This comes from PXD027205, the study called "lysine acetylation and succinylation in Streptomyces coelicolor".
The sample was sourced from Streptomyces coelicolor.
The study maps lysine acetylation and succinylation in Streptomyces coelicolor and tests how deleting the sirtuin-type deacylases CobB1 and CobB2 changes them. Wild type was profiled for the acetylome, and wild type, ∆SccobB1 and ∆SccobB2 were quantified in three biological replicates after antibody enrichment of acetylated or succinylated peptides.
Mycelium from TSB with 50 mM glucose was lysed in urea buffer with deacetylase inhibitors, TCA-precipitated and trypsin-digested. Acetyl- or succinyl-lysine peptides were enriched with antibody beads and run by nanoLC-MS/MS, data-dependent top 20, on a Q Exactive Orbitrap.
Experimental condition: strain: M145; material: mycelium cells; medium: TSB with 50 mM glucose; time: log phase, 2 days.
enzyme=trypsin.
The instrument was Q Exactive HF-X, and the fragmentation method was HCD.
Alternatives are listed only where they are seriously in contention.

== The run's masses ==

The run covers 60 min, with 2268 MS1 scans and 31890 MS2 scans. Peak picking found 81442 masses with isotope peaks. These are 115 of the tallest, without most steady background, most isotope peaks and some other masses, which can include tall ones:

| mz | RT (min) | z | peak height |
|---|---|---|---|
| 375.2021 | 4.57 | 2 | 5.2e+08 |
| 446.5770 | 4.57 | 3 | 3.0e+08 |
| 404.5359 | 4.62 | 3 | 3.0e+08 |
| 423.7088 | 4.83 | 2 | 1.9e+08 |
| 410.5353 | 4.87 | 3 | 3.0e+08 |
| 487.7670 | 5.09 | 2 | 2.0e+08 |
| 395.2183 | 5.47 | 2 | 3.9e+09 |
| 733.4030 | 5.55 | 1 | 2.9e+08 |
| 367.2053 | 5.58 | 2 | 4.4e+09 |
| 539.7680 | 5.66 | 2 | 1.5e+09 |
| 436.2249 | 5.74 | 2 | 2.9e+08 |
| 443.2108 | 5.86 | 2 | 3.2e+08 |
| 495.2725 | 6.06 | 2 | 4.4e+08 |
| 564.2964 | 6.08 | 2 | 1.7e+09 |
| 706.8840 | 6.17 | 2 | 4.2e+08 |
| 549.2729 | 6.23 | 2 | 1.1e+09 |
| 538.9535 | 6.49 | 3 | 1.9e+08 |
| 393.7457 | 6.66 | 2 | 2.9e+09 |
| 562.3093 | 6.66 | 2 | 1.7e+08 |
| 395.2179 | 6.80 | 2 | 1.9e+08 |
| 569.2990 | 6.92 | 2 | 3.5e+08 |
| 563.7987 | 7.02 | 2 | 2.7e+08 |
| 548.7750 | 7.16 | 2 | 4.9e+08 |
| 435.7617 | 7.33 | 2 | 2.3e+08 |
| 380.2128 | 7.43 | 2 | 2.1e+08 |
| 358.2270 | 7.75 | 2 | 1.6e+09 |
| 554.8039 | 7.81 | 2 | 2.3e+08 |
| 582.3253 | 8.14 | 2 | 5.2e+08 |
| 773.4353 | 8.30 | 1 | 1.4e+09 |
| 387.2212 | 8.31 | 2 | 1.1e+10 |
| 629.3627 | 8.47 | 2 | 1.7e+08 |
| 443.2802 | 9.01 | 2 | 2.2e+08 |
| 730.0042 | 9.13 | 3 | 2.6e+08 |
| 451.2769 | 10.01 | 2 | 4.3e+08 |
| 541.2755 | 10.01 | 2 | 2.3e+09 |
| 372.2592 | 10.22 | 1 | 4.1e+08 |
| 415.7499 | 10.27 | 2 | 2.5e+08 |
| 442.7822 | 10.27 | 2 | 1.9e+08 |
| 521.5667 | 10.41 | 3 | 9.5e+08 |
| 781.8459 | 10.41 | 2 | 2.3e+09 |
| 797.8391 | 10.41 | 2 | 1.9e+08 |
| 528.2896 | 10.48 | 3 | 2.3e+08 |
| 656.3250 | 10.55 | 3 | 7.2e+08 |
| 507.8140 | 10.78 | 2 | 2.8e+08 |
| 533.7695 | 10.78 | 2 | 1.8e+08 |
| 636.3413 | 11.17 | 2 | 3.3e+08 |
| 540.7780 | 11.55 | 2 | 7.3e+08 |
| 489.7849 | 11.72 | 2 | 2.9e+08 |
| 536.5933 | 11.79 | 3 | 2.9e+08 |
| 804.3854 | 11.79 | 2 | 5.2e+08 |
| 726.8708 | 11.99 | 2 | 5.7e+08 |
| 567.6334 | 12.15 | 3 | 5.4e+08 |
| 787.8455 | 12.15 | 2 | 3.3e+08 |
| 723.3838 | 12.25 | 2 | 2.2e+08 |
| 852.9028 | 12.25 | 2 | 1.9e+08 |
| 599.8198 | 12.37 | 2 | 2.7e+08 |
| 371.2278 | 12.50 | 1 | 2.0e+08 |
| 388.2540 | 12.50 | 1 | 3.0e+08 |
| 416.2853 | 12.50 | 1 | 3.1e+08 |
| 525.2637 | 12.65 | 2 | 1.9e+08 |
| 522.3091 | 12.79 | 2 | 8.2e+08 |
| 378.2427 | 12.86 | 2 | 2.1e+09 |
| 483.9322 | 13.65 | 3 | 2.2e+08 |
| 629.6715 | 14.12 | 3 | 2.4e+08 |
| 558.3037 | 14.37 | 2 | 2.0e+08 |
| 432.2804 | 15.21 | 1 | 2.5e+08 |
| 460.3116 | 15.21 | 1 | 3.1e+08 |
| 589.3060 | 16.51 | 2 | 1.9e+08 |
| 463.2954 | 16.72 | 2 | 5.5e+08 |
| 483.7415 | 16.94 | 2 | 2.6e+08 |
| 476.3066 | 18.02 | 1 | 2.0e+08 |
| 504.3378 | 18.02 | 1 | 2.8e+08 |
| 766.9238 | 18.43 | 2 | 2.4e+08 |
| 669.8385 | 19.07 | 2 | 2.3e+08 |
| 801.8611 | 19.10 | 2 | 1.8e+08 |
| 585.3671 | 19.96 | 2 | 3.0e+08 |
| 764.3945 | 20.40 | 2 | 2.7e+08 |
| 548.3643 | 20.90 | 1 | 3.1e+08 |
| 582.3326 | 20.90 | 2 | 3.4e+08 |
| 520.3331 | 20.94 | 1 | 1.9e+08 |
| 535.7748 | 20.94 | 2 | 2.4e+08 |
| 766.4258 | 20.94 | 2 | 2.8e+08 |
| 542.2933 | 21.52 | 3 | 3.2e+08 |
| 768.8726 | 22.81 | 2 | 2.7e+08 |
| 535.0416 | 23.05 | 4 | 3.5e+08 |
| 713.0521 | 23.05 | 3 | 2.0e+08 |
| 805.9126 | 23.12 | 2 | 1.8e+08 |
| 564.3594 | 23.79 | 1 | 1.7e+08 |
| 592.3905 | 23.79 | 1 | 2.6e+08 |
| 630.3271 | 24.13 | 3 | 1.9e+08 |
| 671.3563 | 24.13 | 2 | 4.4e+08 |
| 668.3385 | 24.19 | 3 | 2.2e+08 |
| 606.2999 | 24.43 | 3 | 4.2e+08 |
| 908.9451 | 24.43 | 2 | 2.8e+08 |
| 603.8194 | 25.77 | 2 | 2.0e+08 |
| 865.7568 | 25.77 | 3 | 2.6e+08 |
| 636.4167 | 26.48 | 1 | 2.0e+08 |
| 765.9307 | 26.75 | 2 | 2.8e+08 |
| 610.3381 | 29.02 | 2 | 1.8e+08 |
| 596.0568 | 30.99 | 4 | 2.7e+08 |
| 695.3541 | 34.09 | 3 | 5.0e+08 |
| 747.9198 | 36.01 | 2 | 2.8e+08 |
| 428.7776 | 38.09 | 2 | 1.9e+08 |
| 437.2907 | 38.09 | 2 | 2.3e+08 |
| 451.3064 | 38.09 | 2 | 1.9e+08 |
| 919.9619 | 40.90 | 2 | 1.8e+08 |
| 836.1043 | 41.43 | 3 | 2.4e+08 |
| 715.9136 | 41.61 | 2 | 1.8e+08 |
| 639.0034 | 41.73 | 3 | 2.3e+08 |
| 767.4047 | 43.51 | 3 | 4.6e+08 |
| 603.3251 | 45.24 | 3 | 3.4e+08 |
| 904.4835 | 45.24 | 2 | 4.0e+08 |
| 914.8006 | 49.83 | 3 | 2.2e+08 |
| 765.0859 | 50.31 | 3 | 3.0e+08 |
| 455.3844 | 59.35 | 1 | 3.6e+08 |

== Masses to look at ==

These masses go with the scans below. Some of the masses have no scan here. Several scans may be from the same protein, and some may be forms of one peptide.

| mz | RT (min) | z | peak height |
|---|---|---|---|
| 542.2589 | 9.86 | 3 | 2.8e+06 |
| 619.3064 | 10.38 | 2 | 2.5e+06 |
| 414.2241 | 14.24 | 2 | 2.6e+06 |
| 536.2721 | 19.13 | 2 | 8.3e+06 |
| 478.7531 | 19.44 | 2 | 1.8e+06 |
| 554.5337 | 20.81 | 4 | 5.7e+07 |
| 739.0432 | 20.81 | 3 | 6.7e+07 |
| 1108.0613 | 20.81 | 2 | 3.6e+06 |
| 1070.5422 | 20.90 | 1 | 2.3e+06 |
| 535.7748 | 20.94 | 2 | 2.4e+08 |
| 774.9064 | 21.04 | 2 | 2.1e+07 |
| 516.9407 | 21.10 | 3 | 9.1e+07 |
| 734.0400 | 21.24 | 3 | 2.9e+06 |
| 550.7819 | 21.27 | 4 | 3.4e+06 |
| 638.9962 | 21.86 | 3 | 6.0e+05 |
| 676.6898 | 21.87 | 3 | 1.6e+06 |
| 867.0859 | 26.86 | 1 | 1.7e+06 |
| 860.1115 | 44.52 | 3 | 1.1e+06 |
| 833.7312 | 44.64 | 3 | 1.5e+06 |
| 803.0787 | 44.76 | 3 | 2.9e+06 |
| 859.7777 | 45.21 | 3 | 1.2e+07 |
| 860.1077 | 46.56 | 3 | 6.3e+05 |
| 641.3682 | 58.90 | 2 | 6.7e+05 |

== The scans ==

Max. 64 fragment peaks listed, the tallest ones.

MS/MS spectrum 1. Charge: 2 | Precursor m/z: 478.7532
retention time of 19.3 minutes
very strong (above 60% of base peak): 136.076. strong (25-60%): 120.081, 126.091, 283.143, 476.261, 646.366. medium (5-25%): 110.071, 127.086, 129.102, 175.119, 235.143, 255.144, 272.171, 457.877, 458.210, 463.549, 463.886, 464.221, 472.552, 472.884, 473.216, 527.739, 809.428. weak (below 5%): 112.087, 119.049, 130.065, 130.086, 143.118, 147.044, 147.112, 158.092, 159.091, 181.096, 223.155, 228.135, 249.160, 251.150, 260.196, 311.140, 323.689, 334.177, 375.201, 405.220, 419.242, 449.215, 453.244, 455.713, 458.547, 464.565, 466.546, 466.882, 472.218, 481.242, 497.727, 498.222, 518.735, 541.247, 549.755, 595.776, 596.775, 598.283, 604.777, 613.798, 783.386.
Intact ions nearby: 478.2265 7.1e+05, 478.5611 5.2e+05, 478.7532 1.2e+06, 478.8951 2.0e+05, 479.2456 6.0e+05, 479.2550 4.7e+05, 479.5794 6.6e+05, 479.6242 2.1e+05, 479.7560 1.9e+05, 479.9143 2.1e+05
Fragment annotation:
| m/z | ion |
|---|---|
| 112.087 | imm. R-NH3 |
| 120.081 | imm. F |
| 126.091 | imm. K(ac)-NH3 |
| 136.076 | imm. Y |
| 143.118 | imm. K(ac) |
| 158.092 | y1-NH3 |
| 175.119 | y1 |
| 228.135 | int(K[Acetyl]G) |
| 255.144 | y2-NH3 |
| 272.171 | y2 |
| 283.143 | a2 |
| 311.140 | b2 |
| 323.689 | y5(2+) |
| 334.177 | int(YK[Acetyl]) |
| 375.201 | int(K[Acetyl]GF) |
| 405.220 | y6(2+) |
| 419.242 | y3 |
| 453.244 | a3 |
| 464.221 | b3-NH3 |
| 476.261 | y4 |
| 481.242 | b3 |
| 646.366 | y5 |
| 809.428 | y6 |
Candidate sequences: {"FYK[Acetyl]GFPR": "99%"}

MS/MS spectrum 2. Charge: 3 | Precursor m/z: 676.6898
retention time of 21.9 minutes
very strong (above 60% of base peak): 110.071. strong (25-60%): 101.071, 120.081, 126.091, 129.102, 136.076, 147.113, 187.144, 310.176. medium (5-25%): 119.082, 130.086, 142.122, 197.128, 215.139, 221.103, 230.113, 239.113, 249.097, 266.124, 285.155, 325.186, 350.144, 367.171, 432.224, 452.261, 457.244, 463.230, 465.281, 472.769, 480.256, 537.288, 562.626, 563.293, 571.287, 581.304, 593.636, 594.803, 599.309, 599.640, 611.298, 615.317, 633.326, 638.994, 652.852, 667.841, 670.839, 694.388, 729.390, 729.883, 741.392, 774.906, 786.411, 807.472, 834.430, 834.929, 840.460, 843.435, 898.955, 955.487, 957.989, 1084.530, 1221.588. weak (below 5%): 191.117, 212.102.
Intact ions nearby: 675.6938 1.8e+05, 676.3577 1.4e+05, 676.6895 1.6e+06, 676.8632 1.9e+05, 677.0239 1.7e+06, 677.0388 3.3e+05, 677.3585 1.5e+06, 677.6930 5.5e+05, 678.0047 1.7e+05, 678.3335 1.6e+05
Fragment annotation:
| m/z | ion |
|---|---|
| 101.071 | imm. Q |
| 110.071 | imm. H |
| 120.081 | imm. F |
| 126.091 | imm. K(ac)-NH3 |
| 129.102 | y1-H2O |
| 130.086 | y1-NH3 |
| 136.076 | imm. Y |
| 147.113 | y1 |
| 187.144 | a2 |
| 197.128 | b2-H2O |
| 212.102 | int(TQ-H2O) |
| 215.139 | b2 |
| 221.103 | int(HT-H2O) |
| 230.113 | int(TQ) |
| 239.113 | int(HT) |
| 266.124 | int(QH) |
| 285.155 | int(K[Acetyl]N) |
| 310.176 | y2 |
| 325.186 | b3-H2O |
| 367.171 | int(TQH) |
| 432.224 | int(K[Acetyl]NF) |
| 452.261 | a4 |
| 457.244 | y3 |
| 463.230 | b4-NH3 |
| 465.281 | int(HTLL) |
| 472.769 | b8(2+) |
| 480.256 | b4 |
| 537.288 | b9(2+) |
| 562.626 | y13(3+) |
| 563.293 | b5-H2O |
| 571.287 | y4 |
| 581.304 | b5 |
| 594.803 | b10(2+) |
| 611.298 | y9(2+) |
| 638.994 | y15(3+) |
| 667.841 | y10(2+) |
| 694.388 | b6 |
| 729.390 | b12(2+) |
| 741.392 | y5 |
| 774.906 | y12(2+) |
| 786.411 | b13(2+) |
| 807.472 | b7 |
| 834.430 | y13-H2O(2+) |
| 834.929 | y13-NH3(2+) |
| 840.460 | y6 |
| 843.435 | y13(2+) |
| 898.955 | y14-NH3(2+) |
| 955.487 | y7 |
| 957.989 | y15(2+) |
| 1084.530 | y8 |
| 1221.588 | y9 |
Candidate sequences: {"ITQHTLLHEDVK[Acetyl]NFYK": "99%"}

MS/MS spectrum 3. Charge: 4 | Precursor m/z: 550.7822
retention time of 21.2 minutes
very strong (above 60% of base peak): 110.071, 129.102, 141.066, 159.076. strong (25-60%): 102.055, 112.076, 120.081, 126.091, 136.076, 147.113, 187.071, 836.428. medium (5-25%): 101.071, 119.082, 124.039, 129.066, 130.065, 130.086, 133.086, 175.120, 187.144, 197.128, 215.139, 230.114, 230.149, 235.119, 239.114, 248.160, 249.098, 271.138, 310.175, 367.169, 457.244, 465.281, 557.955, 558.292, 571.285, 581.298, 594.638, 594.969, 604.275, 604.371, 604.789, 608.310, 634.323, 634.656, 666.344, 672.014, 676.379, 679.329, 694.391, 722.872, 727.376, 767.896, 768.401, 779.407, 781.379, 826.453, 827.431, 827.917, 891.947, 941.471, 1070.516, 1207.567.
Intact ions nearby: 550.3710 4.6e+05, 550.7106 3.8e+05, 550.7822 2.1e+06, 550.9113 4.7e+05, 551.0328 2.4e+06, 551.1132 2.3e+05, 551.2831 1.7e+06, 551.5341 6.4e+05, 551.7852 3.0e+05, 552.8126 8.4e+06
Relative to scan 2, this peptide measures about 172.05 Da heavier. Recurring here: scan 2's y1, y2, y3 and y4.
Fragment annotation:
| m/z | ion |
|---|---|
| 101.071 | imm. Q |
| 102.055 | imm. E |
| 110.071 | imm. H |
| 120.081 | imm. F |
| 129.102 | y1-H2O |
| 130.086 | y1-NH3 |
| 136.076 | imm. Y |
| 147.113 | y1 |
| 159.076 | a2 |
| 187.071 | b2 |
| 187.144 | int(IT-CO) |
| 197.128 | int(IT-H2O) |
| 215.139 | int(IT) |
| 230.114 | int(TQ) |
| 239.114 | int(HT) |
| 271.138 | int(K[Formyl]N) |
| 310.175 | y2 |
| 367.169 | int(TQH) |
| 457.244 | y3 |
| 465.281 | int(HTLL) |
| 557.955 | y13(3+) |
| 558.292 | y13(3+) isotope |
| 571.285 | y4 |
| 634.323 | y15(3+) |
| 634.656 | y15(3+) isotope |
| 672.014 | y16(3+) |
| 679.329 | b12-NH3(2+) |
| 727.376 | y5 |
| 767.896 | y12(2+) |
| 768.401 | y12(2+) isotope |
| 826.453 | y6 |
| 827.917 | y13-NH3(2+) |
| 836.428 | y13(2+) |
| 891.947 | y14-NH3(2+) |
| 941.471 | y7 |
| 1070.516 | y8 |
| 1207.567 | y9 |
Candidate sequences: {"GEITQHTLLHEDVK[Formyl]NFYK": "90%"}

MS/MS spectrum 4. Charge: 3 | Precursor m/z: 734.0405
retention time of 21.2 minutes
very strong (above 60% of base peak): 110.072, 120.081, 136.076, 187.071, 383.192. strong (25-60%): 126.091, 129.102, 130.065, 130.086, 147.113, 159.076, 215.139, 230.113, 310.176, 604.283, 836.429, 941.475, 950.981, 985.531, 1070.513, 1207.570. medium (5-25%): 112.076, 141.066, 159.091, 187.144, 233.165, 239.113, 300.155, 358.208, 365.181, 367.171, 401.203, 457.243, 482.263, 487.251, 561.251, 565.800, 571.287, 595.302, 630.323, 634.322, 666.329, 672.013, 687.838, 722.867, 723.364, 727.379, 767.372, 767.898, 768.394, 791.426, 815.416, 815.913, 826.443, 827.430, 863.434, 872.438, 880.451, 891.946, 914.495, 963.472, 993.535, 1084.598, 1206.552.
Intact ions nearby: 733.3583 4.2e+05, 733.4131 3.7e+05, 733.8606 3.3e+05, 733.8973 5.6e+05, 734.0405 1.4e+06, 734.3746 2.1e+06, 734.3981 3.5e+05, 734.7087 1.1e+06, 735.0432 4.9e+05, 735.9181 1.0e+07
Same neutral mass as scan 3, in a different charge state and at about the same time. The peaks in common include scan 3's y6, y7, y8, y9, y12(2+), y13(2+), y15(3+) and y16(3+).
Fragment annotation:
| m/z | ion |
|---|---|
| 110.072 | imm. H |
| 120.081 | imm. F |
| 129.102 | y1-H2O |
| 130.086 | y1-NH3 |
| 136.076 | imm. Y |
| 147.113 | y1 |
| 159.076 | a2 |
| 187.071 | b2 |
| 187.144 | int(IT-CO) |
| 215.139 | int(IT) |
| 230.113 | int(TQ) |
| 239.113 | int(HT) |
| 300.155 | b3 |
| 310.176 | y2 |
| 367.171 | int(TQH) |
| 383.192 | b4-H2O |
| 401.203 | b4 |
| 457.243 | y3 |
| 565.800 | b10(2+) |
| 571.287 | y4 |
| 630.323 | b11(2+) |
| 634.322 | y15(3+) |
| 672.013 | y16(3+) |
| 687.838 | b12(2+) |
| 727.379 | y5 |
| 767.372 | b7 |
| 767.898 | y12(2+) |
| 768.394 | y12(2+) isotope |
| 815.416 | b14(2+) |
| 815.913 | b14(2+) isotope |
| 826.443 | y6 |
| 827.430 | y13-H2O(2+) |
| 836.429 | y13(2+) |
| 863.434 | b8-NH3 |
| 872.438 | b15(2+) |
| 880.451 | b8 |
| 891.946 | y14-NH3(2+) |
| 941.475 | y7 |
| 950.981 | y15(2+) |
| 993.535 | b9 |
| 1070.513 | y8 |
| 1207.570 | y9 |
Candidate sequences: {"GEITQHTLLHEDVK[Formyl]NFYK": "90%"}

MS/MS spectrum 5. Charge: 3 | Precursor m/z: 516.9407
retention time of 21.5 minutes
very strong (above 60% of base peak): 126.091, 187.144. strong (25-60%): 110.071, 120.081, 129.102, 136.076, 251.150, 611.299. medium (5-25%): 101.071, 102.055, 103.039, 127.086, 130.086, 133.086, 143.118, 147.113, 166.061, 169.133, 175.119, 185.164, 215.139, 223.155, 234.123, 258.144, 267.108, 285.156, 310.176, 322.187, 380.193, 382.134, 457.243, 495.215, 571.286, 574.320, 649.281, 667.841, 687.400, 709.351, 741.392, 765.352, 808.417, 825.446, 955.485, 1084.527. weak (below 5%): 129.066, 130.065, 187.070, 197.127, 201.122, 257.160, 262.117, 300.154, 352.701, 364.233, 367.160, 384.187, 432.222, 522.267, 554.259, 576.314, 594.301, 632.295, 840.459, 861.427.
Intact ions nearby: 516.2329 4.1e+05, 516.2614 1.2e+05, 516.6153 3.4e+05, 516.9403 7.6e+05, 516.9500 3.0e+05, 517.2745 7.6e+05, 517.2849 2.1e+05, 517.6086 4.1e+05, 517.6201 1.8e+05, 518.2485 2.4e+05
Compared with scan 2, the neutral mass is about 479.25 Da lighter. Recurring here: scan 2's y3, y4, y5, y6, y7, y8, y9(2+) and y10(2+). Moved by the same mass: that scan's b6 to 215.139 (b2 here).
Fragment annotation:
| m/z | ion |
|---|---|
| 102.055 | imm. E |
| 110.071 | imm. H |
| 120.081 | imm. F |
| 126.091 | imm. K(ac)-NH3 |
| 129.102 | y1-H2O |
| 130.086 | y1-NH3 |
| 136.076 | imm. Y |
| 143.118 | imm. K(ac) |
| 147.113 | y1 |
| 187.144 | a2 |
| 197.127 | b2-H2O |
| 215.139 | b2 |
| 223.155 | int(LH-CO) |
| 234.123 | int(NF-CO) |
| 251.150 | int(LH) |
| 257.160 | int(K[Acetyl]N-CO) |
| 262.117 | int(NF) |
| 267.108 | int(HE) |
| 285.156 | int(K[Acetyl]N) |
| 310.176 | y2 |
| 364.233 | int(LLH) |
| 380.193 | int(LHE) |
| 382.134 | int(HED) |
| 432.222 | int(K[Acetyl]NF) |
| 457.243 | y3 |
| 554.259 | y4-NH3 |
| 571.286 | y4 |
| 576.314 | b5-H2O |
| 611.299 | y9(2+) |
| 667.841 | y10(2+) |
| 709.351 | b6 |
| 741.392 | y5 |
| 808.417 | b7 |
| 840.459 | y6 |
| 955.485 | y7 |
| 1084.527 | y8 |
Candidate sequences: {"TLLHEDVK[Acetyl]NFYK": "99%"}

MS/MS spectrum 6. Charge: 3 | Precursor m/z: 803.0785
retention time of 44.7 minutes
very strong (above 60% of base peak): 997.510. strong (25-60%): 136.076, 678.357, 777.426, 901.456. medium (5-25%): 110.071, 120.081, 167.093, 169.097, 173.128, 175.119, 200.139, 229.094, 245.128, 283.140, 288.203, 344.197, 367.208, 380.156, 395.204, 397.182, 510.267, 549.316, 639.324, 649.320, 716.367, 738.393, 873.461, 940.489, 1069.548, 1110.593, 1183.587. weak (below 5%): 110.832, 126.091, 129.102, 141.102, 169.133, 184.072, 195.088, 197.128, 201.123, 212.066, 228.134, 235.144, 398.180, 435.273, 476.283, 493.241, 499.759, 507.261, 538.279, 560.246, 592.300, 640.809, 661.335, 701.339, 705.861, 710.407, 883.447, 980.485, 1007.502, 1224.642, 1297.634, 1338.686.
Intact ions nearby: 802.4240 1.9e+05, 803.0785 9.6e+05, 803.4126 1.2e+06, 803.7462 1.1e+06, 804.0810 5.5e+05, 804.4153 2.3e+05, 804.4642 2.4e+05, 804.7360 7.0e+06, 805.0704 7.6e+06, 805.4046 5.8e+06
Fragment annotation:
| m/z | ion |
|---|---|
| 110.071 | imm. H |
| 120.081 | imm. F |
| 136.076 | imm. Y |
| 141.102 | int(PA-CO) |
| 167.093 | int(GH-CO) |
| 169.097 | int(PA) |
| 173.128 | a2 |
| 175.119 | y1 |
| 195.088 | int(GH) |
| 200.139 | int(NL-CO) |
| 201.123 | b2 |
| 228.134 | int(NL) |
| 229.094 | int(NN) |
| 245.128 | int(PF) |
| 283.140 | int(PAN) |
| 288.203 | y2 |
| 344.197 | int(PFV) |
| 367.208 | a4 |
| 395.204 | b4 |
| 397.182 | int(PANN) |
| 435.273 | y3 |
| 499.759 | b9(2+) |
| 507.261 | int(PFVY) |
| 510.267 | int(PANNL) |
| 549.316 | y4 |
| 592.300 | b11(2+) |
| 639.324 | b6 |
| 640.809 | b12-NH3(2+) |
| 649.320 | b12(2+) |
| 661.335 | y5-NH3 |
| 678.357 | y5 |
| 705.861 | b13(2+) |
| 738.393 | b7 |
| 777.426 | y6 |
| 873.461 | a8 |
| 883.447 | b8-H2O |
| 901.456 | b8 |
| 940.489 | y7 |
| 997.510 | y8 |
| 1069.548 | b10 |
| 1110.593 | y9 |
| 1183.587 | b11 |
| 1224.642 | y10 |
| 1297.634 | b12 |
| 1338.686 | y11 |
Candidate sequences: {"SIGHPFVYPANNLGYVENFLR": "99%"}

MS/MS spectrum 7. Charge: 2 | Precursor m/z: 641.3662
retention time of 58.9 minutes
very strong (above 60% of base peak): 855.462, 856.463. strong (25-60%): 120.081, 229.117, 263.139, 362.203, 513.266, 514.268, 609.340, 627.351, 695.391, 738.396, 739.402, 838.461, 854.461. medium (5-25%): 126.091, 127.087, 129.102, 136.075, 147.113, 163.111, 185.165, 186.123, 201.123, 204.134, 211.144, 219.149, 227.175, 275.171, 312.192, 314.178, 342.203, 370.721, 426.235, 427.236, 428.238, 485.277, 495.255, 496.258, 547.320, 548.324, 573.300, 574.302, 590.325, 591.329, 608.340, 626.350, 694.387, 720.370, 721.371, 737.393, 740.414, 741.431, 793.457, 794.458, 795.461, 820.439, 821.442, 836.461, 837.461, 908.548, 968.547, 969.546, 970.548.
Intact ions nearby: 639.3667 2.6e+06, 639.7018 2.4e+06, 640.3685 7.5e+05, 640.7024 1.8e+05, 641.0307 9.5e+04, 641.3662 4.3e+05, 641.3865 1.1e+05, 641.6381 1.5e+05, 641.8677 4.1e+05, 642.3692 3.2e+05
Fragment annotation: none made
Candidate sequences: none found

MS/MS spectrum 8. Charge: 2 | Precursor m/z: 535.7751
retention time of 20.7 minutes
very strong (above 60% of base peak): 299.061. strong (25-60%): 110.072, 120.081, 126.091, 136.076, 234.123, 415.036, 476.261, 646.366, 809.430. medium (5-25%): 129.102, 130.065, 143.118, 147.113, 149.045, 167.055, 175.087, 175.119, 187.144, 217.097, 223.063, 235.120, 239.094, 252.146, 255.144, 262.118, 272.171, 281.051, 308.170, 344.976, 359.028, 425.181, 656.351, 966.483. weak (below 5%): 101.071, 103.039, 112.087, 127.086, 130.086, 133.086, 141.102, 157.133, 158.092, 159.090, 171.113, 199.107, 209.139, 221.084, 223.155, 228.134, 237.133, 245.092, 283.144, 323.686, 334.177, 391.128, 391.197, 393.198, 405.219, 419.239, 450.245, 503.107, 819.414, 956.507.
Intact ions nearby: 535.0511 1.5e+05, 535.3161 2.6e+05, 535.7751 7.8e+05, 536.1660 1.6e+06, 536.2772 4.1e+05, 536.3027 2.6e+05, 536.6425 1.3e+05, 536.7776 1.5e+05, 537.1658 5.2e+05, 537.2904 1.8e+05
Compared with scan 1, the neutral mass is about 114.04 Da heavier. Shared peaks include that scan's y1, y2, y3, y4, y5, y5(2+), y6 and y6(2+). Moved by the same mass: that scan's b2 to 425.181 (b3 here).
Fragment annotation:
| m/z | ion |
|---|---|
| 112.087 | imm. R-NH3 |
| 120.081 | imm. F |
| 126.091 | imm. K(ac)-NH3 |
| 136.076 | imm. Y |
| 143.118 | imm. K(ac) |
| 158.092 | y1-NH3 |
| 175.119 | y1 |
| 228.134 | int(K[Acetyl]G) |
| 234.123 | a2 |
| 245.092 | b2-NH3 |
| 255.144 | y2-NH3 |
| 262.118 | b2 |
| 272.171 | y2 |
| 323.686 | y5(2+) |
| 334.177 | int(YK[Acetyl]) |
| 391.197 | int(YK[Acetyl]G) |
| 405.219 | y6(2+) |
| 419.239 | y3 |
| 425.181 | b3 |
| 476.261 | y4 |
| 646.366 | y5 |
| 809.430 | y6 |
Candidate sequences: {"NFYK[Acetyl]GFPR": "99%"}

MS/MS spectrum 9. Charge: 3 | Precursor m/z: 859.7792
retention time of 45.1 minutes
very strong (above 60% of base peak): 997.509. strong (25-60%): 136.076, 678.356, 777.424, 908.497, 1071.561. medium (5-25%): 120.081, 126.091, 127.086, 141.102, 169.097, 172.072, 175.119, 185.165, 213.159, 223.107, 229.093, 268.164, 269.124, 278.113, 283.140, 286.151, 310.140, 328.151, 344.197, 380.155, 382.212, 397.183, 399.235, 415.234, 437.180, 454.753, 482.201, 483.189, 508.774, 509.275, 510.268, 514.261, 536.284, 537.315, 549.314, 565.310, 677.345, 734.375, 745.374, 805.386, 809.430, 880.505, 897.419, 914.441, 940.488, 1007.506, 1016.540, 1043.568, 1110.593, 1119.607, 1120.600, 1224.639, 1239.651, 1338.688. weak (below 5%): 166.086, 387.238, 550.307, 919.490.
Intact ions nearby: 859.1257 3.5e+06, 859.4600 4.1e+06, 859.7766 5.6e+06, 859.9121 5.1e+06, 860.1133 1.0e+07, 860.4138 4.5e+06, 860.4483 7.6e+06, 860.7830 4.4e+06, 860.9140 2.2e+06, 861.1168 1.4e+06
Compared with scan 6, this peptide measures about 170.10 Da heavier. Shared peaks include that scan's y4, y5, y6, y7, y8, y9, y10 and y11. Shifted by that mass: scan 6's b4 to 565.310 (b5 here), b6 to 809.430 (b7 here), b7 to 908.497 (b8 here), b8 to 1071.561 (b9 here), b10 to 1239.651 (b11 here).
Fragment annotation:
| m/z | ion |
|---|---|
| 120.081 | imm. F |
| 126.091 | imm. K(ac)-NH3 |
| 136.076 | imm. Y |
| 141.102 | int(PA-CO) |
| 169.097 | int(PA) |
| 175.119 | y1 |
| 229.093 | int(NN) |
| 283.140 | int(PAN) |
| 344.197 | int(PFV) |
| 397.183 | int(PANN) |
| 454.753 | b8(2+) |
| 510.268 | int(PANNL) |
| 536.284 | b9(2+) |
| 537.315 | a5 |
| 549.314 | y4 |
| 565.310 | b5 |
| 677.345 | b12(2+) |
| 678.356 | y5 |
| 734.375 | b13(2+) |
| 745.374 | y13-NH3(2+) |
| 777.424 | y6 |
| 809.430 | b7 |
| 880.505 | a8 |
| 908.497 | b8 |
| 940.488 | y7 |
| 997.509 | y8 |
| 1043.568 | a9 |
| 1071.561 | b9 |
| 1110.593 | y9 |
| 1224.639 | y10 |
| 1239.651 | b11 |
| 1338.688 | y11 |
Candidate sequences: {"K[Acetyl]SIGHPFVYPANNLGYVENFLR": "99%"}

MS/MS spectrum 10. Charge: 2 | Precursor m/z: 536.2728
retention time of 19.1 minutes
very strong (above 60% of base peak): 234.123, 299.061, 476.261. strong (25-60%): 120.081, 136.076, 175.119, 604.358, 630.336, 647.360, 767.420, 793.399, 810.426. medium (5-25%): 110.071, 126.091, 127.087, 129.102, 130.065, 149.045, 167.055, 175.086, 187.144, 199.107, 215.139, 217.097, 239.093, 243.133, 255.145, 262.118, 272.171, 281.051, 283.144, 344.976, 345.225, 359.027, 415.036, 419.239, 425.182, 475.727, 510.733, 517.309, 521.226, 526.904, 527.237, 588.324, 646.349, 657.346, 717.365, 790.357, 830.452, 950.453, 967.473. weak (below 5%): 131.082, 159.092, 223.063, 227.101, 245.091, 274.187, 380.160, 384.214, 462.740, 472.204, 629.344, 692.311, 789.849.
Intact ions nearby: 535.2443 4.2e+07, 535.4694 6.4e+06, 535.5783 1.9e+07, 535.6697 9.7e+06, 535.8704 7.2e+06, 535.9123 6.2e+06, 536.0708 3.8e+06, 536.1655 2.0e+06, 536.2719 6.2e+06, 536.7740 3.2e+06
Against scan 8, the neutral mass is about 1.00 Da heavier. Shared peaks include scan 8's b2, b3, y1, y2, y3 and y4. Shifted by that mass: scan 8's y5 to 647.360, y6 to 810.426.
Fragment annotation:
| m/z | ion |
|---|---|
| 120.081 | imm. F |
| 136.076 | imm. Y |
| 175.119 | y1 |
| 234.123 | a2 |
| 245.091 | b2-NH3 |
| 255.145 | y2-NH3 |
| 262.118 | b2 |
| 272.171 | y2 |
| 419.239 | y3 |
| 425.182 | b3 |
| 476.261 | y4 |
| 630.336 | y5-NH3 |
| 647.360 | y5 |
| 793.399 | y6-NH3 |
| 810.426 | y6 |
Candidate sequences: {"NFYK[Carbamyl]GFPR": "90%"}

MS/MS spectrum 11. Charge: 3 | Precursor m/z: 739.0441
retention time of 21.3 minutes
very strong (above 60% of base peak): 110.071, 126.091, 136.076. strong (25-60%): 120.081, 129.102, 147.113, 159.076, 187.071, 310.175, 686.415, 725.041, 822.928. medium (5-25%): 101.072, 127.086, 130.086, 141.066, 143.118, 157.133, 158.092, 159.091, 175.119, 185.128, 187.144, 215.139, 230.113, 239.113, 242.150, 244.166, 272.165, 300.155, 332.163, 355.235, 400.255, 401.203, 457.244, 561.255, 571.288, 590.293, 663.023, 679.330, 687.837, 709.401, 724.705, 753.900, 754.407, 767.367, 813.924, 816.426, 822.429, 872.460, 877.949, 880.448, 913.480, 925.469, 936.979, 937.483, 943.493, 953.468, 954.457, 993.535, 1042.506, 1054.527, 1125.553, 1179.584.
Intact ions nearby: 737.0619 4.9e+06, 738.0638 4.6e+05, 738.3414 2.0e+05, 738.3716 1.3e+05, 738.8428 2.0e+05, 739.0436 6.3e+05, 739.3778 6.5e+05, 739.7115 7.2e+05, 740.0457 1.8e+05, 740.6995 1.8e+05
Fragment annotation: none made
Candidate sequences: unidentified

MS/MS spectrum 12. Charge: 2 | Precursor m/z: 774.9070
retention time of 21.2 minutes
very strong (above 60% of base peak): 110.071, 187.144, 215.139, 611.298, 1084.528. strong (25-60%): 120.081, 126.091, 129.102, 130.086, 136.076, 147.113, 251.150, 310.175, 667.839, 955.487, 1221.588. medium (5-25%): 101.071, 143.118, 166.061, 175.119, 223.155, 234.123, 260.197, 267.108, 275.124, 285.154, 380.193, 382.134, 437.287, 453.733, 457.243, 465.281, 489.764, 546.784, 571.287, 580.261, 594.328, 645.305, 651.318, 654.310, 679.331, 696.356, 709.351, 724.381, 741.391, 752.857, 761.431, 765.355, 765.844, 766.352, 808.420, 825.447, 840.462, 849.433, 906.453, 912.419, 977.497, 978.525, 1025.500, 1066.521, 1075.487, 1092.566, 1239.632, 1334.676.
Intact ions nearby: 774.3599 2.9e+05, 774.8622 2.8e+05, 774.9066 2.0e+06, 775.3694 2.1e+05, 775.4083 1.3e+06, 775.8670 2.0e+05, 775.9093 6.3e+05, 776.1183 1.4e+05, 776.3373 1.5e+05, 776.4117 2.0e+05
The same neutral mass as scan 5, at another charge and at about the same time. Recurring here: that scan's y3, y4, y5, y6, y7, y8, y9(2+) and y10(2+).
Fragment annotation:
| m/z | ion |
|---|---|
| 110.071 | imm. H |
| 120.081 | imm. F |
| 126.091 | imm. K(ac)-NH3 |
| 129.102 | y1-H2O |
| 130.086 | y1-NH3 |
| 136.076 | imm. Y |
| 143.118 | imm. K(ac) |
| 147.113 | y1 |
| 187.144 | a2 |
| 215.139 | b2 |
| 223.155 | int(LH-CO) |
| 251.150 | int(LH) |
| 267.108 | int(HE) |
| 285.154 | int(K[Acetyl]N) |
| 310.175 | y2 |
| 380.193 | int(LHE) |
| 382.134 | int(HED) |
| 437.287 | a4 |
| 457.243 | y3 |
| 465.281 | b4 |
| 489.764 | b8(2+) |
| 546.784 | b9(2+) |
| 571.287 | y4 |
| 594.328 | b5 |
| 611.298 | y9(2+) |
| 667.839 | y10(2+) |
| 709.351 | b6 |
| 724.381 | y11(2+) |
| 741.391 | y5 |
| 808.420 | b7 |
| 840.462 | y6 |
| 955.487 | y7 |
| 978.525 | b8 |
| 1066.521 | y8-H2O |
| 1084.528 | y8 |
| 1092.566 | b9 |
| 1221.588 | y9 |
| 1239.632 | b10 |
| 1334.676 | y10 |
Candidate sequences: {"TLLHEDVK[Acetyl]NFYK": "99%"}

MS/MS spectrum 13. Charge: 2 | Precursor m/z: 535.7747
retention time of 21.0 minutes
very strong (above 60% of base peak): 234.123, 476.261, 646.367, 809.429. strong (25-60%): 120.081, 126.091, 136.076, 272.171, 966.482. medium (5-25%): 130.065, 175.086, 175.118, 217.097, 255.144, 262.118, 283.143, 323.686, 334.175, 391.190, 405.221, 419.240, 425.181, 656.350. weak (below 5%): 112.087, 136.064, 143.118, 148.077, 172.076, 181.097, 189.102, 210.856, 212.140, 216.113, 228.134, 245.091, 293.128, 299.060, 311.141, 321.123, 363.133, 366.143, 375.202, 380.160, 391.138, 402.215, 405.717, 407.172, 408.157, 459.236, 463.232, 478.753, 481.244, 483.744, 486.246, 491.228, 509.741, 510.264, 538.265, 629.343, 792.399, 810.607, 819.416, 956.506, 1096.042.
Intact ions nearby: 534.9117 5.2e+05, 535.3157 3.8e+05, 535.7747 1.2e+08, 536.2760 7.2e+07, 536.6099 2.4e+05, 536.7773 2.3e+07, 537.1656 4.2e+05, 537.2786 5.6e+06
Same precursor as scan 8 and at about the same time. Shared peaks include that scan's y1, y2, y3, y4, y5, y5(2+), y6 and y6(2+).
Fragment annotation:
| m/z | ion |
|---|---|
| 112.087 | imm. R-NH3 |
| 120.081 | imm. F |
| 126.091 | imm. K(ac)-NH3 |
| 136.076 | imm. Y |
| 143.118 | imm. K(ac) |
| 175.118 | y1 |
| 228.134 | int(K[Acetyl]G) |
| 234.123 | a2 |
| 245.091 | b2-NH3 |
| 255.144 | y2-NH3 |
| 262.118 | b2 |
| 272.171 | y2 |
| 283.143 | int(FY-CO) |
| 311.141 | int(FY) |
| 323.686 | y5(2+) |
| 334.175 | int(YK[Acetyl]) |
| 375.202 | int(K[Acetyl]GF) |
| 391.190 | b6-H2O(2+) |
| 402.215 | y3-NH3 |
| 405.221 | y6(2+) |
| 407.172 | b3-H2O |
| 408.157 | b3-NH3 |
| 419.240 | y3 |
| 425.181 | b3 |
| 459.236 | y4-NH3 |
| 476.261 | y4 |
| 478.753 | y7(2+) |
| 481.244 | int(FYK[Acetyl]) |
| 538.265 | int(FYK[Acetyl]G) |
| 629.343 | y5-NH3 |
| 646.367 | y5 |
| 792.399 | y6-NH3 |
| 809.429 | y6 |
| 956.506 | y7 |
Candidate sequences: {"NFYK[Acetyl]GFPR": "99%"}

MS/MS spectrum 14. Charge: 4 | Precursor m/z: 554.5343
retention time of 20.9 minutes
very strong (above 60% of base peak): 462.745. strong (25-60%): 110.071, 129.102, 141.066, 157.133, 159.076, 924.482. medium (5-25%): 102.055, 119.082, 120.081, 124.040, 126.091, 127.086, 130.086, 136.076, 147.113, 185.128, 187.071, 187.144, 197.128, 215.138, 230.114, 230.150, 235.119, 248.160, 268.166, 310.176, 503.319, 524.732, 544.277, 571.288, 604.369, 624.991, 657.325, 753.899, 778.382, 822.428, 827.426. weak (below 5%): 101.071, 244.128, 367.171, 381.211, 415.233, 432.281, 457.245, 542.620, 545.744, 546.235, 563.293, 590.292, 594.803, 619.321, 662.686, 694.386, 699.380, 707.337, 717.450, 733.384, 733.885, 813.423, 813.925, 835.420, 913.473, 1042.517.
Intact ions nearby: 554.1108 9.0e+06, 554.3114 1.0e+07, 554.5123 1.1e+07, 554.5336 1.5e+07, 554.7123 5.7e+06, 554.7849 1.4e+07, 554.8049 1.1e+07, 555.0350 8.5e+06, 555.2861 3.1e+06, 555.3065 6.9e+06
Fragment annotation: none made
Candidate sequences: no confident match

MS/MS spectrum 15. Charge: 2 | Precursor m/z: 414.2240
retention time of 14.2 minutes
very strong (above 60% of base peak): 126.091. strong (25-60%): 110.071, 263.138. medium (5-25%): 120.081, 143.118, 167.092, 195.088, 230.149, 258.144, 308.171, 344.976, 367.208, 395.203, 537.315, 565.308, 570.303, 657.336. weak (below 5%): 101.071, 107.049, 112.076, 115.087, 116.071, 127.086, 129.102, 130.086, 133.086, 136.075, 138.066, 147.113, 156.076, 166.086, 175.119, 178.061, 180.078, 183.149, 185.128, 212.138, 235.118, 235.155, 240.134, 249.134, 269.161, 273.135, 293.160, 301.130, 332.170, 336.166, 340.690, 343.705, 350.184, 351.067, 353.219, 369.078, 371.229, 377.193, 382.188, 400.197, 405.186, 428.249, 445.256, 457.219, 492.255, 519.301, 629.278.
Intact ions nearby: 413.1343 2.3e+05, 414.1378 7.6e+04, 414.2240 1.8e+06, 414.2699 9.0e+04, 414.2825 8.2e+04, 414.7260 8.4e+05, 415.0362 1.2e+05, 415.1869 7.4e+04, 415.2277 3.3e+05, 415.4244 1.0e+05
Fragment annotation:
| m/z | ion |
|---|---|
| 110.071 | imm. H |
| 120.081 | imm. F |
| 126.091 | imm. K(ac)-NH3 |
| 143.118 | a1 |
| 166.086 | y1 |
| 230.149 | a2 |
| 240.134 | b2-H2O |
| 258.144 | b2 |
| 263.138 | y2 |
| 308.171 | int(IGH) |
| 353.219 | b3-H2O |
| 371.229 | b3 |
| 382.188 | y3-H2O |
| 395.203 | int(SIGH) |
| 400.197 | y3 |
| 428.249 | b4 |
| 457.219 | y4 |
| 537.315 | a5 |
| 565.308 | b5 |
| 570.303 | y5 |
| 657.336 | y6 |
Candidate sequences: {"K[Acetyl]SIGHPF": "99%"}

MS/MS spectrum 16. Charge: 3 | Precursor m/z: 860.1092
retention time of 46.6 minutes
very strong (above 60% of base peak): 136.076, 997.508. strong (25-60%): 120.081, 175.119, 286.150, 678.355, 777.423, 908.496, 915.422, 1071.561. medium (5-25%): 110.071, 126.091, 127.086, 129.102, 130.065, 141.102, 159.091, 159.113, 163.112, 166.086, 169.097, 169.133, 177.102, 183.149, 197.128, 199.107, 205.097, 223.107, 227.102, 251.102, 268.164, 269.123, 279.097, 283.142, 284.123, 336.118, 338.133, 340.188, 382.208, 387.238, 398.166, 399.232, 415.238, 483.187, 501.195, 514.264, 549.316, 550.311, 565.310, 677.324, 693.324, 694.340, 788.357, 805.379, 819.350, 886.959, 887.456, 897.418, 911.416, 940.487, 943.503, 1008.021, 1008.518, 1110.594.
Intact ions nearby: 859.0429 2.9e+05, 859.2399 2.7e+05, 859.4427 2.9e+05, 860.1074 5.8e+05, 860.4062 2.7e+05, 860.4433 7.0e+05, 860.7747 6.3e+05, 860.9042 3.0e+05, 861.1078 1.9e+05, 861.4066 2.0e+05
Fragment annotation:
| m/z | ion |
|---|---|
| 110.071 | imm. H |
| 120.081 | imm. F |
| 126.091 | imm. K(ac)-NH3 |
| 136.076 | imm. Y |
| 175.119 | y1 |
| 284.123 | int(PAN[Deamidated]) |
| 398.166 | int(PAN[Deamidated]N) |
| 549.316 | y4 |
| 565.310 | b5 |
| 678.355 | y5 |
| 777.423 | y6 |
| 908.496 | b8 |
| 940.487 | y7 |
| 997.508 | y8 |
| 1071.561 | b9 |
| 1110.594 | y9 |
Candidate sequences: {"K[Acetyl]SIGHPFVYPAN[Deamidated]NLGYVENFLR": "50%", "K[Acetyl]SIGHPFVYPANN[Deamidated]LGYVENFLR": "40%"}

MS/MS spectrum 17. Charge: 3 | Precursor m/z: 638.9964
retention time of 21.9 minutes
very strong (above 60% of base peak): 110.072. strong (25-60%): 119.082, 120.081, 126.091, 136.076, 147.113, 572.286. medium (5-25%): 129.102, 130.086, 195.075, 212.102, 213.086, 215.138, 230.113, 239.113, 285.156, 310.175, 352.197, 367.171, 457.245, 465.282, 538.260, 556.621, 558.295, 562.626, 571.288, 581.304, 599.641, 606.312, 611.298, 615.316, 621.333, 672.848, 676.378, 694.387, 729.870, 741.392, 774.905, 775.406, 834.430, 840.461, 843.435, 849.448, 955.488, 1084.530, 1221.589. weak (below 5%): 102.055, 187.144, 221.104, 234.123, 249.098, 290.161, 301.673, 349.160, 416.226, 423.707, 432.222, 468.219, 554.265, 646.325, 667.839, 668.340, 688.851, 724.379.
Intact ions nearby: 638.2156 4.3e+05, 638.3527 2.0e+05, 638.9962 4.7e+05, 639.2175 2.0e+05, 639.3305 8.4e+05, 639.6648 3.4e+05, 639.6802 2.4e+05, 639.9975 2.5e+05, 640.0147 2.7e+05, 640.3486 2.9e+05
Against scan 2, this peptide measures about 113.08 Da lighter. The peaks in common include that scan's y7, y8, y9, y9(2+), y10(2+), y12(2+), y13(2+) and y13(3+). Moved by the same mass, divided by the ion's charge: that scan's b4 to 367.171 (b3 here), b5 to 468.219 (b4 here), b6 to 581.304 (b5 here), b7 to 694.387 (b6 here), b8(2+) to 416.226 (b7(2+) here).
Fragment annotation:
| m/z | ion |
|---|---|
| 102.055 | imm. E |
| 110.072 | imm. H |
| 120.081 | imm. F |
| 126.091 | imm. K(ac)-NH3 |
| 129.102 | y1-H2O |
| 130.086 | y1-NH3 |
| 136.076 | imm. Y |
| 147.113 | y1 |
| 187.144 | int(TL-CO) |
| 212.102 | b2-H2O |
| 213.086 | b2-NH3 |
| 215.138 | int(TL) |
| 221.104 | int(HT-H2O) |
| 230.113 | b2 |
| 239.113 | int(HT) |
| 285.156 | int(K[Acetyl]N) |
| 310.175 | y2 |
| 349.160 | b3-H2O |
| 352.197 | int(HTL) |
| 367.171 | b3 |
| 416.226 | b7(2+) |
| 432.222 | int(K[Acetyl]NF) |
| 457.245 | y3 |
| 465.282 | int(HTLL) |
| 468.219 | b4 |
| 538.260 | b9(2+) |
| 554.265 | y4-NH3 |
| 562.626 | y13(3+) |
| 571.288 | y4 |
| 581.304 | b5 |
| 611.298 | y9(2+) |
| 667.839 | y10(2+) |
| 668.340 | y10(2+) isotope |
| 672.848 | b11(2+) |
| 676.378 | b6-H2O |
| 694.387 | b6 |
| 724.379 | y11(2+) |
| 729.870 | b12(2+) |
| 741.392 | y5 |
| 774.905 | y12(2+) |
| 775.406 | y12(2+) isotope |
| 834.430 | y13-H2O(2+) |
| 840.461 | y6 |
| 843.435 | y13(2+) |
| 955.488 | y7 |
| 1084.530 | y8 |
| 1221.589 | y9 |
Candidate sequences: {"TQHTLLHEDVK[Acetyl]NFYK": "99%"}

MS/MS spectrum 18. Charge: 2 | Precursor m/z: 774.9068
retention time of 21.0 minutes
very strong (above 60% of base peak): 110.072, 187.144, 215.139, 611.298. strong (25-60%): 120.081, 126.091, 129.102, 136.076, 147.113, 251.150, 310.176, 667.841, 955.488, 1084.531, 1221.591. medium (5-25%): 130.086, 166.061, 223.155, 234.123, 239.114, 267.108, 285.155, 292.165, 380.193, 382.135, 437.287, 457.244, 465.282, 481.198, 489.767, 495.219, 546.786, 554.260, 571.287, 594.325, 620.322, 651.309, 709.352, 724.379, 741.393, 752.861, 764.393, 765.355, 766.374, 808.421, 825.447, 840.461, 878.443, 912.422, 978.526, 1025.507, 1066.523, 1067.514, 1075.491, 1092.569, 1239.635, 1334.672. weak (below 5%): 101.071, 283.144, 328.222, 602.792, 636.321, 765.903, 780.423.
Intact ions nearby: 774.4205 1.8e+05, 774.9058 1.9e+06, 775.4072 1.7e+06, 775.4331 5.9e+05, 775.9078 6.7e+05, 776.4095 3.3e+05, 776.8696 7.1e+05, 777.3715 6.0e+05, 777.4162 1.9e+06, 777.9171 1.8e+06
The same precursor as scan 12 and at about the same time. Shared peaks include scan 12's y6, y7, y8, y9, y9(2+), y10, y10(2+) and y11(2+).
Fragment annotation:
| m/z | ion |
|---|---|
| 110.072 | imm. H |
| 120.081 | imm. F |
| 126.091 | imm. K(ac)-NH3 |
| 129.102 | y1-H2O |
| 130.086 | y1-NH3 |
| 136.076 | imm. Y |
| 147.113 | y1 |
| 187.144 | a2 |
| 215.139 | b2 |
| 223.155 | int(LH-CO) |
| 239.114 | int(HE-CO) |
| 251.150 | int(LH) |
| 267.108 | int(HE) |
| 285.155 | int(K[Acetyl]N) |
| 292.165 | y2-H2O |
| 310.176 | y2 |
| 328.222 | b3 |
| 380.193 | int(LHE) |
| 382.135 | int(HED) |
| 437.287 | a4 |
| 457.244 | y3 |
| 465.282 | b4 |
| 489.767 | b8(2+) |
| 495.219 | int(LHED) |
| 546.786 | b9(2+) |
| 554.260 | y4-NH3 |
| 571.287 | y4 |
| 594.325 | b5 |
| 611.298 | y9(2+) |
| 620.322 | b10(2+) |
| 667.841 | y10(2+) |
| 709.352 | b6 |
| 724.379 | y11(2+) |
| 741.393 | y5 |
| 765.903 | precursor-H2O(2+) |
| 780.423 | a7 |
| 808.421 | b7 |
| 840.461 | y6 |
| 955.488 | y7 |
| 978.526 | b8 |
| 1066.523 | y8-H2O |
| 1067.514 | y8-NH3 |
| 1084.531 | y8 |
| 1092.569 | b9 |
| 1221.591 | y9 |
| 1239.635 | b10 |
| 1334.672 | y10 |
Candidate sequences: {"TLLHEDVK[Acetyl]NFYK": "99%"}

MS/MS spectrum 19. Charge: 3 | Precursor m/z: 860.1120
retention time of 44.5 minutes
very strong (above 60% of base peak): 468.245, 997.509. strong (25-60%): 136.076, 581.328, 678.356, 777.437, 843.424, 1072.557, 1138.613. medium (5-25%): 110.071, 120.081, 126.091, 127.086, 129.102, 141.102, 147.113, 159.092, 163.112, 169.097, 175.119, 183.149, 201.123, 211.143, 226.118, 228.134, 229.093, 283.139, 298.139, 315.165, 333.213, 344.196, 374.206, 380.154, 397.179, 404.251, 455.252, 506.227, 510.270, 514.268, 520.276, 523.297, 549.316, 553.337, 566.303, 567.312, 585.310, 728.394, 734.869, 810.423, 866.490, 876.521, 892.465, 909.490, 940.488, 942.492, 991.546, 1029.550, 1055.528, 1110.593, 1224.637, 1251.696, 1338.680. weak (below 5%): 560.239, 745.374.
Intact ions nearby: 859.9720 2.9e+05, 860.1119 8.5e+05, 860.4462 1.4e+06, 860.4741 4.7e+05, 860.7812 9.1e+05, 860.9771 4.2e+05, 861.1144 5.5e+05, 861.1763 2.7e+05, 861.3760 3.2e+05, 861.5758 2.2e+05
Against scan 9, this peptide measures about 1.00 Da heavier. Shared peaks include scan 9's y1, y4, y5, y7, y8, y9, y10 and y11. Moved by the same mass, divided by the ion's charge: scan 9's b5 to 566.303, b7 to 810.423, b8 to 909.490, b8(2+) to 455.252, b9 to 1072.557.
Fragment annotation:
| m/z | ion |
|---|---|
| 110.071 | imm. H |
| 120.081 | imm. F |
| 136.076 | imm. Y |
| 141.102 | int(PA-CO) |
| 169.097 | int(PA) |
| 175.119 | y1 |
| 201.123 | int(SI) |
| 228.134 | int(NL) |
| 229.093 | int(NN) |
| 283.139 | int(PAN) |
| 344.196 | int(PFV) |
| 455.252 | b8(2+) |
| 506.227 | int(YVEN) |
| 510.270 | int(PANNL) |
| 549.316 | y4 |
| 566.303 | b5 |
| 585.310 | b10(2+) |
| 678.356 | y5 |
| 734.869 | b13(2+) |
| 745.374 | y13-NH3(2+) |
| 810.423 | b7 |
| 892.465 | b8-NH3 |
| 909.490 | b8 |
| 940.488 | y7 |
| 997.509 | y8 |
| 1055.528 | b9-NH3 |
| 1072.557 | b9 |
| 1110.593 | y9 |
| 1224.637 | y10 |
| 1338.680 | y11 |
Candidate sequences: {"K[Carbamyl]SIGHPFVYPANNLGYVENFLR": "85%"}

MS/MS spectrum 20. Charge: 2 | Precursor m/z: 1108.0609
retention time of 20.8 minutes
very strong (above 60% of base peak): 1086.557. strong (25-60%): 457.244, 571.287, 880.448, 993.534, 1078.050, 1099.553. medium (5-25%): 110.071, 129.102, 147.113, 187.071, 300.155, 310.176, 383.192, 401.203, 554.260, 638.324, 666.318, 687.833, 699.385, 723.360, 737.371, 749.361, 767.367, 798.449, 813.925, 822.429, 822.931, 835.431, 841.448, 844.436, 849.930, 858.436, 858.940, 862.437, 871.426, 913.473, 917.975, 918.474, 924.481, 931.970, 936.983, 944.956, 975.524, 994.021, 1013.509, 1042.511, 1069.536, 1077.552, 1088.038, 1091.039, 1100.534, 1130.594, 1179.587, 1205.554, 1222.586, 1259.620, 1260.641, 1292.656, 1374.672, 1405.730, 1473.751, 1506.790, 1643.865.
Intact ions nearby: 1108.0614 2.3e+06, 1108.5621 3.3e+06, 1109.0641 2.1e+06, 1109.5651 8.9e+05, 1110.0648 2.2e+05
Compared with scan 3, this peptide measures about 15.01 Da heavier. The peaks in common include that scan's b2, y1, y2, y3 and y4. Moved by the same mass: scan 3's y6 to 841.448, y9 to 1222.586.
Fragment annotation:
| m/z | ion |
|---|---|
| 110.071 | imm. H |
| 129.102 | y1-H2O |
| 147.113 | y1 |
| 187.071 | b2 |
| 300.155 | b3 |
| 310.176 | y2 |
| 383.192 | b4-H2O |
| 401.203 | b4 |
| 457.244 | y3 |
| 554.260 | y4-NH3 |
| 571.287 | y4 |
| 638.324 | a6 |
| 666.318 | b6 |
| 687.833 | b12(2+) |
| 737.371 | b13(2+) |
| 749.361 | b7-H2O |
| 767.367 | b7 |
| 813.925 | b14-H2O(2+) |
| 822.931 | b14(2+) |
| 835.431 | y13-NH3(2+) |
| 841.448 | y6 |
| 862.437 | b8-H2O |
| 871.426 | b15-NH3(2+) |
| 880.448 | b8 |
| 944.956 | b16-NH3(2+) |
| 975.524 | b9-H2O |
| 993.534 | b9 |
| 1099.553 | precursor-NH3(2+) |
| 1130.594 | b10 |
| 1205.554 | y9-NH3 |
| 1222.586 | y9 |
| 1259.620 | b11 |
| 1374.672 | b12 |
Candidate sequences: {"GEITQHTLLHEDVK[Carbamyl]NFYK": "90%"}

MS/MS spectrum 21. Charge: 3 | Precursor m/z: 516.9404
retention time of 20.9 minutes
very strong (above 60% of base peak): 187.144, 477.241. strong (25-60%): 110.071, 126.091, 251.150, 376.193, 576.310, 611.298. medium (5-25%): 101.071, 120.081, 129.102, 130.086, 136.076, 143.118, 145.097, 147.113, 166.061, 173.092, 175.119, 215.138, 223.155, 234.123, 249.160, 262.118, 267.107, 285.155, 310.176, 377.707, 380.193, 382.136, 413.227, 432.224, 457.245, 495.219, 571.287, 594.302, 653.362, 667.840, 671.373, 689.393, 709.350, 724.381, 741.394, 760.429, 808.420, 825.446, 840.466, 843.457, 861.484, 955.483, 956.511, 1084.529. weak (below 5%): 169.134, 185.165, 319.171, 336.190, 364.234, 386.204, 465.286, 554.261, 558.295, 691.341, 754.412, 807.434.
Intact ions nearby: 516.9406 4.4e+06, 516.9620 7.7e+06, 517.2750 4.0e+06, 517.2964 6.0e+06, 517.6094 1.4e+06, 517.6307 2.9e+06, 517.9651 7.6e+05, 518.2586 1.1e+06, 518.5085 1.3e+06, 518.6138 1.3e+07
The same neutral mass as scan 12, in a different charge state and at about the same time. Shared peaks include that scan's y4, y5, y6, y7, y8, y9(2+), y10(2+) and y11(2+).
Fragment annotation:
| m/z | ion |
|---|---|
| 110.071 | imm. H |
| 120.081 | imm. F |
| 126.091 | imm. K(ac)-NH3 |
| 129.102 | y1-H2O |
| 130.086 | y1-NH3 |
| 136.076 | imm. Y |
| 143.118 | imm. K(ac) |
| 147.113 | y1 |
| 187.144 | a2 |
| 215.138 | b2 |
| 223.155 | int(LH-CO) |
| 234.123 | int(NF-CO) |
| 251.150 | int(LH) |
| 262.118 | int(NF) |
| 267.107 | int(HE) |
| 285.155 | int(K[Acetyl]N) |
| 310.176 | y2 |
| 364.234 | int(LLH) |
| 380.193 | int(LHE) |
| 382.136 | int(HED) |
| 432.224 | int(K[Acetyl]NF) |
| 457.245 | y3 |
| 465.286 | b4 |
| 495.219 | int(LHED) |
| 554.261 | y4-NH3 |
| 571.287 | y4 |
| 576.310 | b5-H2O |
| 611.298 | y9(2+) |
| 667.840 | y10(2+) |
| 691.341 | b6-H2O |
| 709.350 | b6 |
| 724.381 | y11(2+) |
| 741.394 | y5 |
| 808.420 | b7 |
| 840.466 | y6 |
| 955.483 | y7 |
| 1084.529 | y8 |
Candidate sequences: {"TLLHEDVK[Acetyl]NFYK": "99%"}

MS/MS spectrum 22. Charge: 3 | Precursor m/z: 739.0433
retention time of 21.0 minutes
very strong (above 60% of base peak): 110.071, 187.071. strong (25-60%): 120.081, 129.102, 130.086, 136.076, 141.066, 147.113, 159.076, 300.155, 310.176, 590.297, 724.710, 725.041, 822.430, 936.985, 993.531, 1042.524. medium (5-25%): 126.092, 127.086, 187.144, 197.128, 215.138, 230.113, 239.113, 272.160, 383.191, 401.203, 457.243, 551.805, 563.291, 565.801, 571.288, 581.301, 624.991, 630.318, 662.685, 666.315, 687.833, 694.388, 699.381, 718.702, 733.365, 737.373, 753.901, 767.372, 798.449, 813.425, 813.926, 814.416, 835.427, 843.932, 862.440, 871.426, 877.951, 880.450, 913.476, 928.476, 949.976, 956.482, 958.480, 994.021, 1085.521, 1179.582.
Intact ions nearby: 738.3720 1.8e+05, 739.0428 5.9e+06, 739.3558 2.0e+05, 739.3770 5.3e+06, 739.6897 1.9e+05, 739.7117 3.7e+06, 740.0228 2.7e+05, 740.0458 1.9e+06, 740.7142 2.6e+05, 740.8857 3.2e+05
Fragment annotation:
| m/z | ion |
|---|---|
| 110.071 | imm. H |
| 120.081 | imm. F |
| 129.102 | y1-H2O |
| 130.086 | y1-NH3 |
| 136.076 | imm. Y |
| 147.113 | y1 |
| 159.076 | a2 |
| 187.071 | b2 |
| 187.144 | int(IT-CO) |
| 197.128 | int(IT-H2O) |
| 215.138 | int(IT) |
| 230.113 | int(TQ) |
| 239.113 | int(HT) |
| 272.160 | a3 |
| 300.155 | b3 |
| 310.176 | y2 |
| 383.191 | b4-H2O |
| 401.203 | b4 |
| 457.243 | y3 |
| 565.801 | b10(2+) |
| 571.288 | y4 |
| 630.318 | b11(2+) |
| 666.315 | b6 |
| 687.833 | b12(2+) |
| 733.365 | precursor-NH3(3+) |
| 737.373 | b13(2+) |
| 767.372 | b7 |
| 835.427 | y13-NH3(2+) |
| 843.932 | y13(2+) |
| 862.440 | b8-H2O |
| 871.426 | b15-NH3(2+) |
| 880.450 | b8 |
| 949.976 | y15-NH3(2+) |
| 956.482 | y7 |
| 958.480 | y15(2+) |
| 993.531 | b9 |
| 1085.521 | y8 |
Candidate sequences: {"GEITQHTLLHEDVK[Carbamyl]NFYK": "45%"}

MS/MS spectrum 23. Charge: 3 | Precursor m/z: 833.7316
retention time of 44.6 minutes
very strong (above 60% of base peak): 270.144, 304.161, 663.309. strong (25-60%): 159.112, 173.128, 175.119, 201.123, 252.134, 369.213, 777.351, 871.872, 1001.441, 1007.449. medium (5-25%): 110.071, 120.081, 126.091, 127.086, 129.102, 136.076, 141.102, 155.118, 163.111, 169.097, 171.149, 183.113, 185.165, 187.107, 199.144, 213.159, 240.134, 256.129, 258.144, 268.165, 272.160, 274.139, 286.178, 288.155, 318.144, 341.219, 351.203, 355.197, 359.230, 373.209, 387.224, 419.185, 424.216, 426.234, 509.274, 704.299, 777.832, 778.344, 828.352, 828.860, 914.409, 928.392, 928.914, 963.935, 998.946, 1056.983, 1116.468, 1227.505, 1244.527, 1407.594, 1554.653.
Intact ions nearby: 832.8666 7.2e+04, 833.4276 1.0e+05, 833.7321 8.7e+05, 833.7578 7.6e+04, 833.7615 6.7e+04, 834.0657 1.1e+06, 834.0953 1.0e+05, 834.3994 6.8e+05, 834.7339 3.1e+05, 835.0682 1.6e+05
Fragment annotation:
| m/z | ion |
|---|---|
| 110.071 | imm. H |
| 120.081 | imm. F |
| 136.076 | imm. Y |
| 159.112 | int(SV-CO) |
| 169.097 | int(SV-H2O) |
| 171.149 | int(VV-CO) |
| 173.128 | a2 |
| 175.119 | y1 |
| 183.113 | b2-H2O |
| 187.107 | int(SV) |
| 199.144 | int(VV) |
| 201.123 | b2 |
| 240.134 | int(VSA-H2O) |
| 256.129 | int(SSV-H2O) |
| 258.144 | int(VSA) |
| 268.165 | int(SVV-H2O) |
| 270.144 | b3-H2O |
| 272.160 | int(SAL) |
| 274.139 | int(SSV) |
| 286.178 | int(SVV) |
| 288.155 | b3 |
| 304.161 | y2 |
| 359.230 | a4 |
| 369.213 | b4-H2O |
| 373.209 | int(SSVV) |
| 387.224 | b4 |
| 419.185 | y3 |
| 663.309 | y5 |
| 704.299 | y11(2+) |
| 777.351 | y6 |
| 777.832 | y12(2+) |
| 828.352 | y13(2+) |
| 828.860 | y13(2+) isotope |
| 871.872 | y14(2+) |
| 914.409 | y7 |
| 963.935 | y16(2+) |
| 1001.441 | y8 |
| 1007.449 | y17(2+) |
| 1056.983 | y18(2+) |
| 1116.468 | y9 |
| 1227.505 | y10-NH3 |
| 1244.527 | y10 |
| 1407.594 | y11 |
| 1554.653 | y12 |
Candidate sequences: {"LSSVVSALSTFYQDSHNPFDER": "99%"}

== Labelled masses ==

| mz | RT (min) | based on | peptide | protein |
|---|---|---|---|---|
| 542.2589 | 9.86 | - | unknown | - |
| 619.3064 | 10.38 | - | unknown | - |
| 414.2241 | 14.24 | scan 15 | K[Acetyl]SIGHPF | citA |
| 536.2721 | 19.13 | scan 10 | NFYK[Carbamyl]GFPR | citA |
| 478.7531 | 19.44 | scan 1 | FYK[Acetyl]GFPR | citA |
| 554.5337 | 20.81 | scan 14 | unknown | - |
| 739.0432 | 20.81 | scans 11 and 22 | GEITQHTLLHEDVK[Carbamyl]NFYK (only a guess) | citA, if the peptide is right |
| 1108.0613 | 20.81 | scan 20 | GEITQHTLLHEDVK[Carbamyl]NFYK | citA |
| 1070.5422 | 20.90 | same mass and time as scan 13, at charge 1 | NFYK[Acetyl]GFPR | citA |
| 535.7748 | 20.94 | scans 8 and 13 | NFYK[Acetyl]GFPR | citA |
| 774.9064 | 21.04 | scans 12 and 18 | TLLHEDVK[Acetyl]NFYK | citA |
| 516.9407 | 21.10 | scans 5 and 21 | TLLHEDVK[Acetyl]NFYK | citA |
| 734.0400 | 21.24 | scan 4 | GEITQHTLLHEDVK[Formyl]NFYK | citA |
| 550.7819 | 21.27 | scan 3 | GEITQHTLLHEDVK[Formyl]NFYK | citA |
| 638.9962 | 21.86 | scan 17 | TQHTLLHEDVK[Acetyl]NFYK | citA |
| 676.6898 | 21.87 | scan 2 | ITQHTLLHEDVK[Acetyl]NFYK | citA |
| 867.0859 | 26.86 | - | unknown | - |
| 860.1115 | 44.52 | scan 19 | K[Carbamyl]SIGHPFVYPANNLGYVENFLR | citA |
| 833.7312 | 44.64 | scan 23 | LSSVVSALSTFYQDSHNPFDER | citA |
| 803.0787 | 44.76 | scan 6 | SIGHPFVYPANNLGYVENFLR | citA |
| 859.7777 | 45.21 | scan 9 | K[Acetyl]SIGHPFVYPANNLGYVENFLR | citA |
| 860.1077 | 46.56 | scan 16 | K[Acetyl]SIGHPFVYPAN[Deamidated]NLGYVENFLR (uncertain) | citA |
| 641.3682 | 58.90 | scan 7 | unknown | - |

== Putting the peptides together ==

- Scans 1, 2, 3, 4, 5, 6, 8, 9, 10, 12, 13, 15, 16, 17, 18, 19, 20, 21 and 23: 10 peptides of Citrate synthase (citA, Q9R339). These scans cover residues 106-127, 135-156 and 179-200 of its 429 residues. Scan 22 may belong here too.